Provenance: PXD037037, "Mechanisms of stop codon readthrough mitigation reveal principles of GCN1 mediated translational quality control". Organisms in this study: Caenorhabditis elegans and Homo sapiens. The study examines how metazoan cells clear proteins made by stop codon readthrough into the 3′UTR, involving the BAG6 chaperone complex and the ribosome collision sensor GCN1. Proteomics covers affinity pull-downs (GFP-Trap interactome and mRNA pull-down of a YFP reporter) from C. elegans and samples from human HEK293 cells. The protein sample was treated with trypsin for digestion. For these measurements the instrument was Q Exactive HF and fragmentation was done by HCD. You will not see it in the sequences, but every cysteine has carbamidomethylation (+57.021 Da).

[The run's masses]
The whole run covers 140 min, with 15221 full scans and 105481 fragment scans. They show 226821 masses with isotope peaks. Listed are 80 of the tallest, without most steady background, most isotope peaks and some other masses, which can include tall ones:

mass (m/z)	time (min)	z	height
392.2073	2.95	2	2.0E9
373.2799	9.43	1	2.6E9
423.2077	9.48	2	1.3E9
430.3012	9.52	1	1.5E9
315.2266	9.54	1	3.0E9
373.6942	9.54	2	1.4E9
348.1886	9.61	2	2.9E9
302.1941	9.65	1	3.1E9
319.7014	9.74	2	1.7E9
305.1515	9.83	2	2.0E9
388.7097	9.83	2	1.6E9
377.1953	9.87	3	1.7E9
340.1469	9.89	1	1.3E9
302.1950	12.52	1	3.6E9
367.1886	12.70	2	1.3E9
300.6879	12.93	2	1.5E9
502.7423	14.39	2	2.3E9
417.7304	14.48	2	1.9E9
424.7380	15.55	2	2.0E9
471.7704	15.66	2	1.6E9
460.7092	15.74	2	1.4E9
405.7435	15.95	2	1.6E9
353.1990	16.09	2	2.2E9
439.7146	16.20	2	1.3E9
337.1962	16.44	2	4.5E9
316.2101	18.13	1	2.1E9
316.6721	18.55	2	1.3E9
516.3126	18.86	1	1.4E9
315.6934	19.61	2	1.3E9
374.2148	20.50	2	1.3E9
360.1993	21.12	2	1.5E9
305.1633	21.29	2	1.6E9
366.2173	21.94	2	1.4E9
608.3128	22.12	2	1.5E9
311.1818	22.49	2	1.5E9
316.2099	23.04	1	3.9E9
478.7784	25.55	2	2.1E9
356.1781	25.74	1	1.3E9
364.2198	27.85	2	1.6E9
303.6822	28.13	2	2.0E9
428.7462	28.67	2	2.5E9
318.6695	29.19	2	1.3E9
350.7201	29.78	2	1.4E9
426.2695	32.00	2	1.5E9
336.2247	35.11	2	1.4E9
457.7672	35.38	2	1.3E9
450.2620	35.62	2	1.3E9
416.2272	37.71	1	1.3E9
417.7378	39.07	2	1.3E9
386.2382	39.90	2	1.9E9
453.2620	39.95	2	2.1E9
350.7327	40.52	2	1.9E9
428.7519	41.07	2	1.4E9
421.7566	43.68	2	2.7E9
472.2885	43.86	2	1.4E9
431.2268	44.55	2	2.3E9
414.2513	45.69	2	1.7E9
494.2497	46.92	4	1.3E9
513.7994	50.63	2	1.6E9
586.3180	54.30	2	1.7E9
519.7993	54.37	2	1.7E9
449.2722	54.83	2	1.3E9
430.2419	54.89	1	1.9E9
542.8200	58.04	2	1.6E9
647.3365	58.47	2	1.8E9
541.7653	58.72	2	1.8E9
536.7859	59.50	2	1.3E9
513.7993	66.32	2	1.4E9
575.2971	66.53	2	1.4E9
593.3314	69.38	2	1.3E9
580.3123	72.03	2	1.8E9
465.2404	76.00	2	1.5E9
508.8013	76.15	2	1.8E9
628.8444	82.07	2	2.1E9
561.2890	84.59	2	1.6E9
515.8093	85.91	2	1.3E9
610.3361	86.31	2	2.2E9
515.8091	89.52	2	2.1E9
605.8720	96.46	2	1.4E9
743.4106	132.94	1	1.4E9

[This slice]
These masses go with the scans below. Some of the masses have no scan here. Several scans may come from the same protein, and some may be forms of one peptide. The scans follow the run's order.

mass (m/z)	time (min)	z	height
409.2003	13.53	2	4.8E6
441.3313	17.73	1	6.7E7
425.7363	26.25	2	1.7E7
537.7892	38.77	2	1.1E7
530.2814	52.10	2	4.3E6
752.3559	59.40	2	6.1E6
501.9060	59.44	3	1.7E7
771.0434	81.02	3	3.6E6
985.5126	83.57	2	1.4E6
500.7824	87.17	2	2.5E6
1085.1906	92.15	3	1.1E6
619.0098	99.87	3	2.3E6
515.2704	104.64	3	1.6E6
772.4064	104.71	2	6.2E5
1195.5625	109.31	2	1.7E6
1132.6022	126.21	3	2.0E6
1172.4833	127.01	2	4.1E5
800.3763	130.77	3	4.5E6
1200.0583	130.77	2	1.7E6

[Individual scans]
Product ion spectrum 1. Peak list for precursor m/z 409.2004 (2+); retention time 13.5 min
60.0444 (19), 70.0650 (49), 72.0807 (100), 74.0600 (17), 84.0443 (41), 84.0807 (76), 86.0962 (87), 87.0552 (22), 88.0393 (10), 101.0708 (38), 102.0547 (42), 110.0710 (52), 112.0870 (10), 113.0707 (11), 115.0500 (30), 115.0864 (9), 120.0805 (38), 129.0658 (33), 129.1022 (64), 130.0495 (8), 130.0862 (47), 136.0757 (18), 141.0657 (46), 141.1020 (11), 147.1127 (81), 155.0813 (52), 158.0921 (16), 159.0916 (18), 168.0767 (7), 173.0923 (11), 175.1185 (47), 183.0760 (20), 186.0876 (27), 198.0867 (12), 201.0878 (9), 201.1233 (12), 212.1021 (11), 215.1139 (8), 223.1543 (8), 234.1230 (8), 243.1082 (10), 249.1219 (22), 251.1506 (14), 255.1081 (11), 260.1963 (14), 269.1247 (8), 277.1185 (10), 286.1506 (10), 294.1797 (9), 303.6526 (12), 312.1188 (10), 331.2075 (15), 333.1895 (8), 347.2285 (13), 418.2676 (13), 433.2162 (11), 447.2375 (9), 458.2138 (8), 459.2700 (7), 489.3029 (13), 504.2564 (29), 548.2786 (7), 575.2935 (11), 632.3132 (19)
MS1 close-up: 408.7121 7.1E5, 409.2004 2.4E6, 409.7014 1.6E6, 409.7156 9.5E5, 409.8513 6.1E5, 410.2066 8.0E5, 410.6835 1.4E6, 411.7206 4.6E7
Assignments: y1 +K (147.1127) | y2 +W (333.1895) | y4 +GG (447.2375) | y5 +G (504.2564) | y6 +A (575.2935) | y7 +G (632.3132) | b2 +GG (115.0500) | b3 +A (186.0876) | b4 +G (243.1082) | y1-H2O (129.1022) | y1-NH3 (130.0862) | b3-H2O (168.0767) | a2 (87.0552) | a3 (158.0921) | a4 (215.1139) | imm K-NH3 (84.0807) | imm W (159.0916)
Top candidate: GGAGAGGGWK 0.99
Protein: Golgi apparatus protein 1 (GLG1, Q92896, Homo sapiens)

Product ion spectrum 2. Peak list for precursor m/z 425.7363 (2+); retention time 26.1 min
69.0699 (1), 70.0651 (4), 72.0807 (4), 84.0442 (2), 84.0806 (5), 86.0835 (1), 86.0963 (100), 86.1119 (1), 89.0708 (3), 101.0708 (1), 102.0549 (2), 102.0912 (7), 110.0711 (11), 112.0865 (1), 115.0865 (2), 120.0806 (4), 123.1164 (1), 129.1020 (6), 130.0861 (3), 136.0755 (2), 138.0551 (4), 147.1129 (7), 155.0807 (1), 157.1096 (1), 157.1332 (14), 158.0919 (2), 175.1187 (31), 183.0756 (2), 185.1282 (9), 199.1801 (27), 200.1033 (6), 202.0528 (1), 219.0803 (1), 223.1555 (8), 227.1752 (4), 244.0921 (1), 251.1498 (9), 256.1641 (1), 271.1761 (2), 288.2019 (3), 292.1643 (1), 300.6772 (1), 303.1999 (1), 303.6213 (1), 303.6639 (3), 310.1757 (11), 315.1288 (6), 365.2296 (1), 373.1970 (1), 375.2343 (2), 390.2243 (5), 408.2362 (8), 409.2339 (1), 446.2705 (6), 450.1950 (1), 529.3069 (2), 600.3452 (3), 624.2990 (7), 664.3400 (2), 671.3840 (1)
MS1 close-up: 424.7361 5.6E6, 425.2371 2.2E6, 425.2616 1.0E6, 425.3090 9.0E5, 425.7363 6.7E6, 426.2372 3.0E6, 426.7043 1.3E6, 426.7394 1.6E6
Assignments: nothing assigned
Top candidate: none found

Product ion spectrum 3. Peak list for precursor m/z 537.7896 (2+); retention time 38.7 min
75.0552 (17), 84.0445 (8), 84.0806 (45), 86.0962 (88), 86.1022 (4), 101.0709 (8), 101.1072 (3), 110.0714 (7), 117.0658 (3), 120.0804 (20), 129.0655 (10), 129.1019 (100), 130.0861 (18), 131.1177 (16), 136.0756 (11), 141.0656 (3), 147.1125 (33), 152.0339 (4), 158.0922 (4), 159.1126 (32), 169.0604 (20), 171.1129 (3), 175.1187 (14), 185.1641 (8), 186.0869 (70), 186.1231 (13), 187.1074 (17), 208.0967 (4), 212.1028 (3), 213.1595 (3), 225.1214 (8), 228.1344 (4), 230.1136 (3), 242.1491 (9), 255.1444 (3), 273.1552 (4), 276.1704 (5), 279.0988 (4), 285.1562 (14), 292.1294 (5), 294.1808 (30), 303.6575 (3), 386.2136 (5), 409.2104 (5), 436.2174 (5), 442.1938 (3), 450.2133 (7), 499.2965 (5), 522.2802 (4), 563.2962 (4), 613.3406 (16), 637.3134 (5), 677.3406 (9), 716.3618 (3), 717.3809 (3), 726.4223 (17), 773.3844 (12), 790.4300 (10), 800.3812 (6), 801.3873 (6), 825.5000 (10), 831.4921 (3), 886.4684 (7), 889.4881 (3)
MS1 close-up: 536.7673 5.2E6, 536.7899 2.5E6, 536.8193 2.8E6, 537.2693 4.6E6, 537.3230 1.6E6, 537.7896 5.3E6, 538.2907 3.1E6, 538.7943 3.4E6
Assignments: y1 +R (175.1187) | y3 +QM[Oxidation] (450.2133) | y4 +I (563.2962) | y5 +N (677.3406) | y6 +L (790.4300) | y7 +V (889.4881) | b2 +GQ (186.0869) | b3 +V (285.1562) | y3-CH4SO (386.2136) | y4-CH4SO (499.2965) | y5-CH4SO (613.3406) | y6-CH4SO (726.4223) | b2-NH3 (169.0604) | a2 (158.0922) | imm Q-NH3 (84.0445) | imm L/I (86.0962) | imm Q (101.0709)
Top candidate: GQVLNIQM[Oxidation]R 0.99
Protein: Lupus La protein (SSB, P05455, Homo sapiens)

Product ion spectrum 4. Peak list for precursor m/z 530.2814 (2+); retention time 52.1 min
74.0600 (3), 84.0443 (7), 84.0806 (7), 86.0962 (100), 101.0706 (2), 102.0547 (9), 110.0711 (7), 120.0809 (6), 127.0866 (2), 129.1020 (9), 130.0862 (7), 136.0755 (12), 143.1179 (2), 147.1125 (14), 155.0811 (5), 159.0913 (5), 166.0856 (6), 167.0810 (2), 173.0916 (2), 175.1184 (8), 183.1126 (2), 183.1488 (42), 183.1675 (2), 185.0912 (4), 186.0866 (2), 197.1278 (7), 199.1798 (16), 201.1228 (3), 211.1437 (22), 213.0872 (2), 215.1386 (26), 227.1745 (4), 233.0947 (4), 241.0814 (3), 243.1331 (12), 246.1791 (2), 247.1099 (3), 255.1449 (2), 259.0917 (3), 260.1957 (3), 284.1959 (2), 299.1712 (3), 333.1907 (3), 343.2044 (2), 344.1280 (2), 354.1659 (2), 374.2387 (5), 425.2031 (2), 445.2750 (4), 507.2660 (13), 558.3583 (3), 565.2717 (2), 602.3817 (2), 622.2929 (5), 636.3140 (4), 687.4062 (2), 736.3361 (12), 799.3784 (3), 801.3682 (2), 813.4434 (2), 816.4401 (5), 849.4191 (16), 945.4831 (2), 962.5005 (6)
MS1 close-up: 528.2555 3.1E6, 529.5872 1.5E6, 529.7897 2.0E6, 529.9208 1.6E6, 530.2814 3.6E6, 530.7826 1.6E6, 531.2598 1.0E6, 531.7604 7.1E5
Assignments: y1 +R (175.1184) | y4 +GQF (507.2660) | y5 +D (622.2929) | y6 +N (736.3361) | y7 +L (849.4191) | y8 +L (962.5005) | b2 +PL (211.1437) | y8-NH3 (945.4831) | a2 (183.1488) | internal GQ (186.0866) | internal LL-CO (199.1798) | internal LL (227.1745) | imm Q-NH3 (84.0443) | imm L/I (86.0962) | imm Q (101.0706) | imm F (120.0809)
Top candidate: PLLNDGQFR 0.99
Protein: Carnitine O-palmitoyltransferase 2, mitochondrial (CPT2, P23786, Homo sapiens)

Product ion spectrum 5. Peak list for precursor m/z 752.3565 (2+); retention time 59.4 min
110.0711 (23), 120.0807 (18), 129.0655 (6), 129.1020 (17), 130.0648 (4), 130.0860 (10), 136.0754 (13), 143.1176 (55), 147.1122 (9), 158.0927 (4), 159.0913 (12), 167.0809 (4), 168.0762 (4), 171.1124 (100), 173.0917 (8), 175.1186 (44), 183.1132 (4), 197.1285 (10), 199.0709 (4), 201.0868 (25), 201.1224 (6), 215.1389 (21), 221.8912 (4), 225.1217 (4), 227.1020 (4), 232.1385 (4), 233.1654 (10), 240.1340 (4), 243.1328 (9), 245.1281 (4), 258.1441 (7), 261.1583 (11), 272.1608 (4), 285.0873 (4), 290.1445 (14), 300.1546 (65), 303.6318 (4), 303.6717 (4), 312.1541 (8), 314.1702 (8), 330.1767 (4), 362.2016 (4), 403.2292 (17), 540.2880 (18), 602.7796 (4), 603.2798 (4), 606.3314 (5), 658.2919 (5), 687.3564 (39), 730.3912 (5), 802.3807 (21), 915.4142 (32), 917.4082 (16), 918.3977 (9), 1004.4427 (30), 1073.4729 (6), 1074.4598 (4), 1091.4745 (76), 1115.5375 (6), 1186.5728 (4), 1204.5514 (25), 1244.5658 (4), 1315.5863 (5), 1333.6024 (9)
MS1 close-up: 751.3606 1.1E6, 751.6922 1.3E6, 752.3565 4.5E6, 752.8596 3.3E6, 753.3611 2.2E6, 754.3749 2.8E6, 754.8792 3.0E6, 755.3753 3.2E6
Assignments: y1 +R (175.1186) | y2 +D (290.1445) | y3 +L (403.2292) | y4 +H (540.2880) | y5 +F (687.3564) | y6 +D (802.3807) | y7 +D (917.4082) | y8 +S (1004.4427) | y9 +S (1091.4745) | y10 +L (1204.5514) | y10++ (602.7796) | y11 +E (1333.6024) | b2 +VA (171.1124) | b3 +E (300.1546) | y1-NH3 (158.0927) | y11-H2O (1315.5863) | y11-H2O++ (658.2919) | a2 (143.1176) | a3 (272.1608) | internal AE-CO (173.0917) | internal LS-H2O (183.1132) | internal AE (201.0868) | internal LS (201.1224) | internal EL-CO (215.1389) | internal EL-H2O (225.1217) | internal EL (243.1328) | internal AEL (314.1702) | imm H (110.0711) | imm F (120.0807) | y10++ M+1 (603.2798)
Top candidate: VAELSSDDFHLDR 0.99
Protein: Golgi apparatus protein 1 (GLG1, Q92896, Homo sapiens)

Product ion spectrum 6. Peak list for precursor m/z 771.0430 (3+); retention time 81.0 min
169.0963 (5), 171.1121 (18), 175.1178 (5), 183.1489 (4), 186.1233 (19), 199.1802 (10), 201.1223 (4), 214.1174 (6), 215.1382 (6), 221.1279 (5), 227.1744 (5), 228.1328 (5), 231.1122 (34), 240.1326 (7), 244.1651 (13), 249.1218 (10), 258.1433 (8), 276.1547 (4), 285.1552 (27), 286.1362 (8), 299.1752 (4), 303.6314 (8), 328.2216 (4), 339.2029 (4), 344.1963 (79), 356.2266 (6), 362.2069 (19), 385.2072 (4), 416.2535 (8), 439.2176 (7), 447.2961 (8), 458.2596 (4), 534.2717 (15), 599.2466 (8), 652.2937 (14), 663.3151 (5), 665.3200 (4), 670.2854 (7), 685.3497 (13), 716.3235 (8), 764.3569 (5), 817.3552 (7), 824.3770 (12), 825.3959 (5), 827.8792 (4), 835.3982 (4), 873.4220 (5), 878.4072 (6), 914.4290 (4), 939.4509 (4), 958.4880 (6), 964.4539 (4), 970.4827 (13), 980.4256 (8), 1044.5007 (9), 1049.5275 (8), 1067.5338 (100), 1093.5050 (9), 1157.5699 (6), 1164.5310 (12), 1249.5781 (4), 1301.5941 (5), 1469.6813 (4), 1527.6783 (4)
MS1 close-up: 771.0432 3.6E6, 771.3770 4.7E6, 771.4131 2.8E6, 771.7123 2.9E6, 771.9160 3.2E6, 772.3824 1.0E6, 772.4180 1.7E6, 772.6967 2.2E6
Assignments: y2 +EK (276.1547) | y3 +Y (439.2176) | y4 +C (599.2466) | y5 +A (670.2854) | y6 +F (817.3552) | y7 +Y (980.4256) | y8 +L (1093.5050) | y9 +A (1164.5310) | y10 +H (1301.5941) | y12 +PA (1469.6813) | y15++ +GAG (827.8792) | y16++ +T (878.4072) | y18++ +TA (964.4539) | b2 +GL (171.1121) | b3 +N (285.1552) | y2-H2O (258.1433) | b10-NH3 (825.3959)
Top candidate: GLNVTATGAGPAHALYFACYEK 0.99
Protein: Mitoferrin-2 (SLC25A28, Q96A46, Homo sapiens)

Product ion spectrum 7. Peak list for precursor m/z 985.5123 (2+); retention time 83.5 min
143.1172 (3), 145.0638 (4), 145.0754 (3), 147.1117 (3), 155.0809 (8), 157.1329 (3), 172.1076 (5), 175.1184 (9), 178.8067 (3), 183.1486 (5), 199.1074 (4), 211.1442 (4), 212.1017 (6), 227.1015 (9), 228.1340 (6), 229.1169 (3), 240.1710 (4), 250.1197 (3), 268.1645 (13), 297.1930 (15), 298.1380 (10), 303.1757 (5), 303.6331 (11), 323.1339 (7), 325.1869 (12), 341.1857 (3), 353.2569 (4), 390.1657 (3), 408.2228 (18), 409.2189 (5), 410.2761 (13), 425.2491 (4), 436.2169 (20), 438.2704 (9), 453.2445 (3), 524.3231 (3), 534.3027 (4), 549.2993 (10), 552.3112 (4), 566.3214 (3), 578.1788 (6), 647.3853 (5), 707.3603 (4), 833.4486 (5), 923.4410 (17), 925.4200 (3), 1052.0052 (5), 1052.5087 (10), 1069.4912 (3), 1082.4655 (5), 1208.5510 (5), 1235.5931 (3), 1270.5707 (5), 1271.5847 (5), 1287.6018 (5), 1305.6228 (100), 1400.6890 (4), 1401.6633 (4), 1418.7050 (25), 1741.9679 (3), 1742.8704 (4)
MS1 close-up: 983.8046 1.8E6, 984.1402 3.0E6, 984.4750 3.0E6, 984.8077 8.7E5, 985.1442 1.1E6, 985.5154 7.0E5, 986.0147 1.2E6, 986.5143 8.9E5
Assignments: y1 +R (175.1184) | y5 (549.2993) | y7 +SA (707.3603) | y9 +SE (923.4410) | y13 (1305.6228) | y14 +L (1418.7050) | y18 (1742.8704) | b2 +VQ (228.1340) | b6 (552.3112) | y13-H2O (1287.6018) | y14-H2O (1400.6890) | y14-NH3 (1401.6633) | b6-H2O (534.3027) | b7-H2O (647.3853) | internal GP (155.0809) | internal LP-CO (183.1486) | internal LP (211.1442) | internal GPG (212.1017) | internal LD (229.1169) | internal PGI (268.1645) | internal GPGI (325.1869)
Top candidate: VQGPGILPGLDSESASSSIR 0.90
Protein: Proton-activated chloride channel (PACC1, Q9H813, Homo sapiens)

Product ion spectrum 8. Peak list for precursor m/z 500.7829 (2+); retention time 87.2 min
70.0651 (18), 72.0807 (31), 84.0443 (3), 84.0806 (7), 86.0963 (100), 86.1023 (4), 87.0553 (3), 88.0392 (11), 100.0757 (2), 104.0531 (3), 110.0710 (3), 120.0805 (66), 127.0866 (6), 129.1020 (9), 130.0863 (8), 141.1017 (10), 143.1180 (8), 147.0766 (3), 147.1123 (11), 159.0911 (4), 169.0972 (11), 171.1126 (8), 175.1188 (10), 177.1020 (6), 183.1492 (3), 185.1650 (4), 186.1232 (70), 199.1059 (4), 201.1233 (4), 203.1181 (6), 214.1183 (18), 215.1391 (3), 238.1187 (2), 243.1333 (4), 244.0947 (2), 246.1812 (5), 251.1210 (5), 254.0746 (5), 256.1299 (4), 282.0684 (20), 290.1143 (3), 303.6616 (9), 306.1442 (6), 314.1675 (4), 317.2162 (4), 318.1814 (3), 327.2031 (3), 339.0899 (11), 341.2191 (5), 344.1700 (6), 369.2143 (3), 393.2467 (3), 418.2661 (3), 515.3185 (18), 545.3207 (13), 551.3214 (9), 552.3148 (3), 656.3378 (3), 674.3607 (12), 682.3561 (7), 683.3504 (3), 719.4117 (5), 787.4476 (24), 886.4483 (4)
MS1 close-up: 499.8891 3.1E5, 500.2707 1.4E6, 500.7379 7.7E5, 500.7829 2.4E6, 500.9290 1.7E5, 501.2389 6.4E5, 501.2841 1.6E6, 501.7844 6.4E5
Assignments: y1 +R (175.1188) | y4 +ALW (545.3207) | y5 +E (674.3607) | y6 +L (787.4476) | b2 +NV (214.1183) | b3 +L (327.2031) | y2-NH3 (344.1700) | a1 (87.0553) | a2 (186.1232) | internal LE-CO (215.1391) | internal LE (243.1333) | imm V (72.0807) | imm E-H2O (84.0443) | imm L/I (86.0963) | imm W (159.0911)
Top candidate: NVLEALWR 0.98
Protein: Mitoferrin-2 (SLC25A28, Q96A46, Homo sapiens)

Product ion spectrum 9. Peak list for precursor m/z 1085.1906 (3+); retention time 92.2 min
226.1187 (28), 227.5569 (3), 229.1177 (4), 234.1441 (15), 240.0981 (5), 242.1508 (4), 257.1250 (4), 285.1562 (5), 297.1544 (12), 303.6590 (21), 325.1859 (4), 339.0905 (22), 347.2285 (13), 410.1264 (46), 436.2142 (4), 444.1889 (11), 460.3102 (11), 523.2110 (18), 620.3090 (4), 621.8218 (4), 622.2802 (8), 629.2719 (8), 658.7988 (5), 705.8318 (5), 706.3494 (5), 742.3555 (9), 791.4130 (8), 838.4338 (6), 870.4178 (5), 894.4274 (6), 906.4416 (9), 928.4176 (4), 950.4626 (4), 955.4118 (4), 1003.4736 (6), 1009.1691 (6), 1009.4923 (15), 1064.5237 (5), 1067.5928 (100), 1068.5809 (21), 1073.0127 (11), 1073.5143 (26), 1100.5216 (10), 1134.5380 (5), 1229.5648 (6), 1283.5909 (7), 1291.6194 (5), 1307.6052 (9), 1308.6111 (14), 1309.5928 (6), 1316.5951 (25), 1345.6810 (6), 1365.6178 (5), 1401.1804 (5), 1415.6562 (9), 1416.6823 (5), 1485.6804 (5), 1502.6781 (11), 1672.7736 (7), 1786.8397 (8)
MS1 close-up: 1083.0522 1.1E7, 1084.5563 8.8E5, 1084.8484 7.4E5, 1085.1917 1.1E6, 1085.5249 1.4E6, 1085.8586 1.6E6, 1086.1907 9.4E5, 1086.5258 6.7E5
Assignments: y2 +SK (234.1441) | y3 +L (347.2285) | y4 +I (460.3102) | y7 +SED (791.4130) | y8 +D (906.4416) | y10 +GH (1100.5216) | y11 +E (1229.5648) | y12 +S (1316.5951) | y12++ (658.7988) | y13 +V (1415.6562) | y14 +S (1502.6781) | y16 +GL (1672.7736) | y17 +N (1786.8397) | y18++ +L (950.4626) | y24++ (1291.6194) | b2 +DL (229.1177) | y14-NH3 (1485.6804) | b4-H2O (436.2142) | internal LNG (285.1562) | internal PQA (297.1544) | internal PQAM[Oxidation] (444.1889) | internal PQAM[Oxidation]GQ (629.2719)
Top candidate: DLPQAM[Oxidation]GQLQQQLNGLSVSEGHDSEDILSK 0.99
Protein: Polyadenylate-binding protein-interacting protein 2B (PAIP2B, Q9ULR5, Homo sapiens)

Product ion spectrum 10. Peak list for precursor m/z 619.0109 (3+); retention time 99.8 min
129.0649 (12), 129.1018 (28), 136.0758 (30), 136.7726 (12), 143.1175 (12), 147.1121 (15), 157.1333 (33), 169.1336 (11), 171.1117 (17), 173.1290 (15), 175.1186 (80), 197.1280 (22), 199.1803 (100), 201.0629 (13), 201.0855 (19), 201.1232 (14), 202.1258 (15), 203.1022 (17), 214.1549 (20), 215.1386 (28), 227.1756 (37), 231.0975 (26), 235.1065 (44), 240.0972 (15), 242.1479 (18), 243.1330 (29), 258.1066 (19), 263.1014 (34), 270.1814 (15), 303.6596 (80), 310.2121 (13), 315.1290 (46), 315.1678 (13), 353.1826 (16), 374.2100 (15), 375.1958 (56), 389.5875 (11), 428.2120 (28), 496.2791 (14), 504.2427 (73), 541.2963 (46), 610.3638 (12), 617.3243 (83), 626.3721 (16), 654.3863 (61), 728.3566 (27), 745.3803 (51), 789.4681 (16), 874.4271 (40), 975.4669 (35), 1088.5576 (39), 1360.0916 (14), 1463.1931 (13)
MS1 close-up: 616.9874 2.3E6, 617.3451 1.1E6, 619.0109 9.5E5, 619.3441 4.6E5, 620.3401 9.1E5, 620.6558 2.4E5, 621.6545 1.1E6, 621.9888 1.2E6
Assignments: y1 +R (175.1186) | y3 +AE (375.1958) | y4 +E (504.2427) | y5 +L (617.3243) | y6 +Q (745.3803) | y7 +E (874.4271) | y8 +T (975.4669) | y9 +L (1088.5576) | b2 +LL (227.1756) | b5 +GEQ (541.2963) | b6 +I (654.3863) | y6-NH3 (728.3566) | a2 (199.1803) | internal LG-CO (143.1175) | internal LG (171.1117) | internal LT-H2O (197.1280) | internal EA (201.0855) | internal TE-CO (203.1022) | internal QI-CO (214.1549) | internal LT (215.1386) | internal TE (231.0975) | internal EQ-H2O (240.0972) | internal QI (242.1479) | internal LE (243.1330) | internal EQ (258.1066) | internal GEQ (315.1290) | internal LGEQ (428.2120)
Top candidate: LLGEQIILTEQLEAER 0.99
Protein: Protein PET117 homolog, mitochondrial (PET117, Q6UWS5, Homo sapiens)

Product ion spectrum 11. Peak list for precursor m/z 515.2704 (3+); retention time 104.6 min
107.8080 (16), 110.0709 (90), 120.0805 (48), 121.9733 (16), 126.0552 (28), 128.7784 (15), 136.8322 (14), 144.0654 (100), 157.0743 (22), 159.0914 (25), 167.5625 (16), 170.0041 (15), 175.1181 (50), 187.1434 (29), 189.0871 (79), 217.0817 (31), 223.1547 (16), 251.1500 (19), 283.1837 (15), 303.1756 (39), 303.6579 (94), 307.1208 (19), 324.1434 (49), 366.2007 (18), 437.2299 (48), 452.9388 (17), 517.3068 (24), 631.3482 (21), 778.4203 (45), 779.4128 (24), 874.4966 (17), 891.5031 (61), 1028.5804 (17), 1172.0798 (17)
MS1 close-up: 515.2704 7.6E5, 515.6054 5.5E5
Assignments: y1 +R (175.1181) | y2 +Q (303.1756) | y4 +TL (517.3068) | y5 +N (631.3482) | y6 +F (778.4203) | y7 +L (891.5031) | b2 +DT (217.0817) | a2 (189.0871) | internal HL-CO (223.1547) | internal HL (251.1500) | internal WH (324.1434) | internal LWH (437.2299) | imm H (110.0709) | imm F (120.0805) | imm W (159.0914)
Top candidate: DTLWHLFNTLQR 0.99
Protein: Mitochondrial antiviral-signaling protein (MAVS, Q7Z434, Homo sapiens)

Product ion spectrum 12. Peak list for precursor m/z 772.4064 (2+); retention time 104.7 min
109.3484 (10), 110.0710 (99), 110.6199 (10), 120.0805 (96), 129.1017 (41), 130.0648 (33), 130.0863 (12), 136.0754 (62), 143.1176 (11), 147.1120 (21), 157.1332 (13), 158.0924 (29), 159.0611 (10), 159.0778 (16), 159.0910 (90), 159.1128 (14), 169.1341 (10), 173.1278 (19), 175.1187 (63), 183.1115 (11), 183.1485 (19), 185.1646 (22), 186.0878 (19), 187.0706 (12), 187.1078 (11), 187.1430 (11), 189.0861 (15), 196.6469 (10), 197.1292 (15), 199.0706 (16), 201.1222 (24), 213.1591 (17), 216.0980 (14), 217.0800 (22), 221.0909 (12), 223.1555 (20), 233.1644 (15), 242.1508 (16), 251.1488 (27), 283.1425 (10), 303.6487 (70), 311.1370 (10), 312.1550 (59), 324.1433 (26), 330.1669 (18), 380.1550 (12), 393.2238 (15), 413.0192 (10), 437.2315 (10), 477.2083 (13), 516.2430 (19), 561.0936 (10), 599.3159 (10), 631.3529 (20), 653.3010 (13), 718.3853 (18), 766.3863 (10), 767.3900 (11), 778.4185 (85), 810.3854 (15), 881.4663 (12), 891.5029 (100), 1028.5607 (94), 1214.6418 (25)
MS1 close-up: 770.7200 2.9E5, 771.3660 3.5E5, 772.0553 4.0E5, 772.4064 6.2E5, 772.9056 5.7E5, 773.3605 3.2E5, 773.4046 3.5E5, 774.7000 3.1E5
The same neutral mass as scan 11, at another charge and at about the same time. Shared peaks include scan 11's b2, y1, y5, y6 and y7.
Assignments: y1 +R (175.1187) | y5 (631.3529) | y6 +F (778.4185) | y7 +L (891.5029) | y8 +H (1028.5607) | y9 +W (1214.6418) | b2 +DT (217.0800) | b3 +L (330.1669) | b4 +W (516.2430) | b5 +H (653.3010) | b6 +L (766.3863) | y1-NH3 (158.0924) | y9-NH3++ (599.3159) | b2-H2O (199.0706) | b3-H2O (312.1550) | a2 (189.0861) | internal NT (216.0980) | internal HL-CO (223.1555) | internal LQ (242.1508) | internal HL (251.1488) | internal WH (324.1433) | internal LWH (437.2315) | imm H (110.0710) | imm F (120.0805) | imm W (159.0910)
Top candidate: DTLWHLFNTLQR 0.99
Protein: Mitochondrial antiviral-signaling protein (MAVS, Q7Z434, Homo sapiens)

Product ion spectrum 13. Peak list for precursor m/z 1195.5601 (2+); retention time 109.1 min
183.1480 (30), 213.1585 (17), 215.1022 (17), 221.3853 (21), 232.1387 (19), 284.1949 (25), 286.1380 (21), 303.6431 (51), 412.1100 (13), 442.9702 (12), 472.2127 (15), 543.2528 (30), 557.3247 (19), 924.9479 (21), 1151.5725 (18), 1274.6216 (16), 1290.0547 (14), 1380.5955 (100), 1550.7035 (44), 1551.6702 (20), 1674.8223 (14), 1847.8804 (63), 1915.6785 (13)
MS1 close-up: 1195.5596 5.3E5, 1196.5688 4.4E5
Assignments: y2 +GR (232.1387) | y13 (1380.5955) | y15 +GL (1550.7035) | y18 +PSI (1847.8804) | b2 +DV (215.1022) | b3 +A (286.1380) | b4 +W (472.2127) | b5 +A (543.2528) | internal IGL (284.1949)
Top candidate: DVAWAPSIGLPTSTIASCSQ[Deamidated]DGR 0.75
Protein: Protein SEC13 homolog (SEC13, P55735, Homo sapiens), if the peptide is right

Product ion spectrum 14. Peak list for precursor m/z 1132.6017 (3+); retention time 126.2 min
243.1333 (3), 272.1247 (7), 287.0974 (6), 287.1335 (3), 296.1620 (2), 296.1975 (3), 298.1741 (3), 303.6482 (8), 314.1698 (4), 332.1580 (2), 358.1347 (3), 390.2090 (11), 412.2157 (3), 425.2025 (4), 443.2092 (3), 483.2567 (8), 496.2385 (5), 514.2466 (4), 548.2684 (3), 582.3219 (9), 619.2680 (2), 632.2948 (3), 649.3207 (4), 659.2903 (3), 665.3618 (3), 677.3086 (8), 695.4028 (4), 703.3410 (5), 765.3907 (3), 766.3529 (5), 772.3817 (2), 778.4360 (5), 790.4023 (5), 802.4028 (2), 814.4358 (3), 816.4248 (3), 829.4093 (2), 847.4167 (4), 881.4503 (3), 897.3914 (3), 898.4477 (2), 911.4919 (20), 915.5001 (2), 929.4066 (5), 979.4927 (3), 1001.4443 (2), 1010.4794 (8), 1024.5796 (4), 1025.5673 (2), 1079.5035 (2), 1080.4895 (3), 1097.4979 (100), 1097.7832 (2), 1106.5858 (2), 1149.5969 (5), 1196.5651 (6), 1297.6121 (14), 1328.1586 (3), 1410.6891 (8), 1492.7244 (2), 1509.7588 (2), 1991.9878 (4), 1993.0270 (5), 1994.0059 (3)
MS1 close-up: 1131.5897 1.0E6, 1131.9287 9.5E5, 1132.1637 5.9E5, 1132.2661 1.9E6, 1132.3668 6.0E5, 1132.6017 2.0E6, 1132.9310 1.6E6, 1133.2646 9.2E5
Assignments: y8 (911.4919) | y9 +L (1024.5796) | y5-NH3 (548.2684)
Top candidate: VQDIVTAN[Deamidated]PWNTIALLCGAFLALFKAAEFAK at M+2 0.20 / VQDIVTANPWN[Deamidated]TIALLCGAFLALFKAAEFAK at M+2 0.20 / VQDIVTANPWNTIALLCGAFLALFKAAEFAK at M+3 0.10 / VQ[Deamidated]DIVTANPWNTIALLCGAFLALFKAAEFAK at M+2 0.05
The extra dalton could be deamidation or an isotope peak.
Protein: Proton-activated chloride channel (PACC1, Q9H813, Homo sapiens), if the peptide is right

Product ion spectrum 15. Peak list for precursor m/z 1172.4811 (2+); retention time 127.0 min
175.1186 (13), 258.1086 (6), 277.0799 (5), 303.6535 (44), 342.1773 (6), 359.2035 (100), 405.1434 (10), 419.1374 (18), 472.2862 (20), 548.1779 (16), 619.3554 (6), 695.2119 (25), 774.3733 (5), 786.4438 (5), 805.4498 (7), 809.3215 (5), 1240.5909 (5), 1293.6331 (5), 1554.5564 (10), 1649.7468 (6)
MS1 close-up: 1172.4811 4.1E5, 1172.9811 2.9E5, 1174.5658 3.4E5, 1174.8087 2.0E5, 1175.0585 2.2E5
Assignments: y1 +R (175.1186) | y3 +PS (359.2035) | y4 +I (472.2862) | y5 +F (619.3554) | y13 (1649.7468) | b3 +CFQ[Ammonia-loss] (419.1374) | b4 +E (548.1779) | b5 +M[Oxidation] (695.2119) | y3-NH3 (342.1773)
Top candidate: CFQ[Ammonia-loss]EM[Oxidation]LDEEDQDWFIPSR 0.40
Protein: Polyadenylate-binding protein-interacting protein 2B (PAIP2B, Q9ULR5, Homo sapiens), if the peptide is right

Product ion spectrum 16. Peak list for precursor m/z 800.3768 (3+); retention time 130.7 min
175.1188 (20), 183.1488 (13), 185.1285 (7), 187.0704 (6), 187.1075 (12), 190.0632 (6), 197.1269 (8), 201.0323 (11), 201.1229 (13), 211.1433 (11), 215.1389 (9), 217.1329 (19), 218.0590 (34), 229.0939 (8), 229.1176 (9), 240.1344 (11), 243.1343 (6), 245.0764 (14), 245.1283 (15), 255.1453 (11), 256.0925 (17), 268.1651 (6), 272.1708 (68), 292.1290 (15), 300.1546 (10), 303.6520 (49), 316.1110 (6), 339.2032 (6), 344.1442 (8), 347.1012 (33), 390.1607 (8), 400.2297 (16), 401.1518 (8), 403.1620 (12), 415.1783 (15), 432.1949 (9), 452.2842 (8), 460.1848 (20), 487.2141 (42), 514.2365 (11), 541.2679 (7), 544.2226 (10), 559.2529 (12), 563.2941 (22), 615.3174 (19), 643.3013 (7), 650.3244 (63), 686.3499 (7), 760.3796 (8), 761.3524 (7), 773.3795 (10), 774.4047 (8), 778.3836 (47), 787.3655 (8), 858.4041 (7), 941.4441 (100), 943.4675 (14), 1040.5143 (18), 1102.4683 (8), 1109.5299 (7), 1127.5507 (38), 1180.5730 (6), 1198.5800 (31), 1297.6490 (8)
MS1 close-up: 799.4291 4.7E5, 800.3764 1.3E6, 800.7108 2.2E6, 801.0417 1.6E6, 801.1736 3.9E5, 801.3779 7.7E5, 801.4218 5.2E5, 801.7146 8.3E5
Assignments: y1 +R (175.1188) | y2 +P (272.1708) | y3 +Q (400.2297) | y4 +Y (563.2941) | y5 +S (650.3244) | y6 +Q (778.3836) | y7 +Y (941.4441) | y8 +V (1040.5143) | y9 +S (1127.5507) | y10 +A (1198.5800) | y11 +V (1297.6490) | b2 +GC (218.0590) | b3 +E (347.1012) | b4 +L (460.1848) | b5 +V (559.2529) | b7 +DL (787.3655) | b8 +A (858.4041) | b10 +DE (1102.4683) | y2-NH3 (255.1453) | y6-H2O (760.3796) | y6-NH3 (761.3524) | y9-H2O (1109.5299) | y10-H2O (1180.5730) | a2 (190.0632) | internal LA (185.1285) | internal AD (187.0704) | internal SV (187.1075) | internal DL-CO (201.1229) | internal EL-CO (215.1389) | internal DL (229.1176) | internal EL (243.1343) | internal DE (245.0764) | internal YQ (292.1290) | internal DLA (300.1546) | internal ADE (316.1110) | internal DEV (344.1442) | internal CEL (403.1620) | internal DLAD (415.1783)
Top candidate: GCELVDLADEVASVYQSYQPR 0.99
Protein: Mitochondrial antiviral-signaling protein (MAVS, Q7Z434, Homo sapiens)

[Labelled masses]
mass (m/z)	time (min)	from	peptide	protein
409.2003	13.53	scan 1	GGAGAGGGWK	GLG1
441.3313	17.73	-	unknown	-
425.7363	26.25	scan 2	unknown	-
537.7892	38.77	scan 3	GQVLNIQM[Oxidation]R	SSB
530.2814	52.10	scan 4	PLLNDGQFR	CPT2
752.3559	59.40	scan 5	VAELSSDDFHLDR	GLG1
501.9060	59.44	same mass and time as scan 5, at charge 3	VAELSSDDFHLDR	GLG1
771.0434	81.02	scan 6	GLNVTATGAGPAHALYFACYEK	SLC25A28
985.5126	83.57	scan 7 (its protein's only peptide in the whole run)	VQGPGILPGLDSESASSSIR	PACC1 (rests on one peptide)
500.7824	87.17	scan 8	NVLEALWR	SLC25A28
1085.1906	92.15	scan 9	DLPQAM[Oxidation]GQLQQQLNGLSVSEGHDSEDILSK	PAIP2B
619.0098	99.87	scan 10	LLGEQIILTEQLEAER	PET117
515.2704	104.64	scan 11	DTLWHLFNTLQR	MAVS
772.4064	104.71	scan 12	DTLWHLFNTLQR	MAVS
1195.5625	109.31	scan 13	DVAWAPSIGLPTSTIASCSQ[Deamidated]DGR (uncertain)	SEC13, if the peptide is right
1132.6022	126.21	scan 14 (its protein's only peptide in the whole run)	VQDIVTAN[Deamidated]PWNTIALLCGAFLALFKAAEFAK at M+2 (only a guess)	PACC1, if the peptide is right (rests on one peptide)
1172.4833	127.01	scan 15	CFQ[Ammonia-loss]EM[Oxidation]LDEEDQDWFIPSR (only a guess)	PAIP2B, if the peptide is right
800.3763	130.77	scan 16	GCELVDLADEVASVYQSYQPR	MAVS
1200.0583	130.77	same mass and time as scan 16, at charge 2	GCELVDLADEVASVYQSYQPR	MAVS

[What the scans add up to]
- Scans 1 and 5: 2 peptides of Golgi apparatus protein 1 (GLG1, Q92896, Homo sapiens). These scans cover residues 102-111 and 298-310 of its 1179 residues.
- Scans 6 and 8: 2 peptides of Mitoferrin-2 (SLC25A28, Q96A46, Homo sapiens). These scans cover residues 113-120 and 133-154 of its 364 residues.
- Scans 11, 12 and 16: 2 peptides of Mitochondrial antiviral-signaling protein (MAVS, Q7Z434, Homo sapiens). These scans cover residues 53-64 and 78-98 of its 540 residues.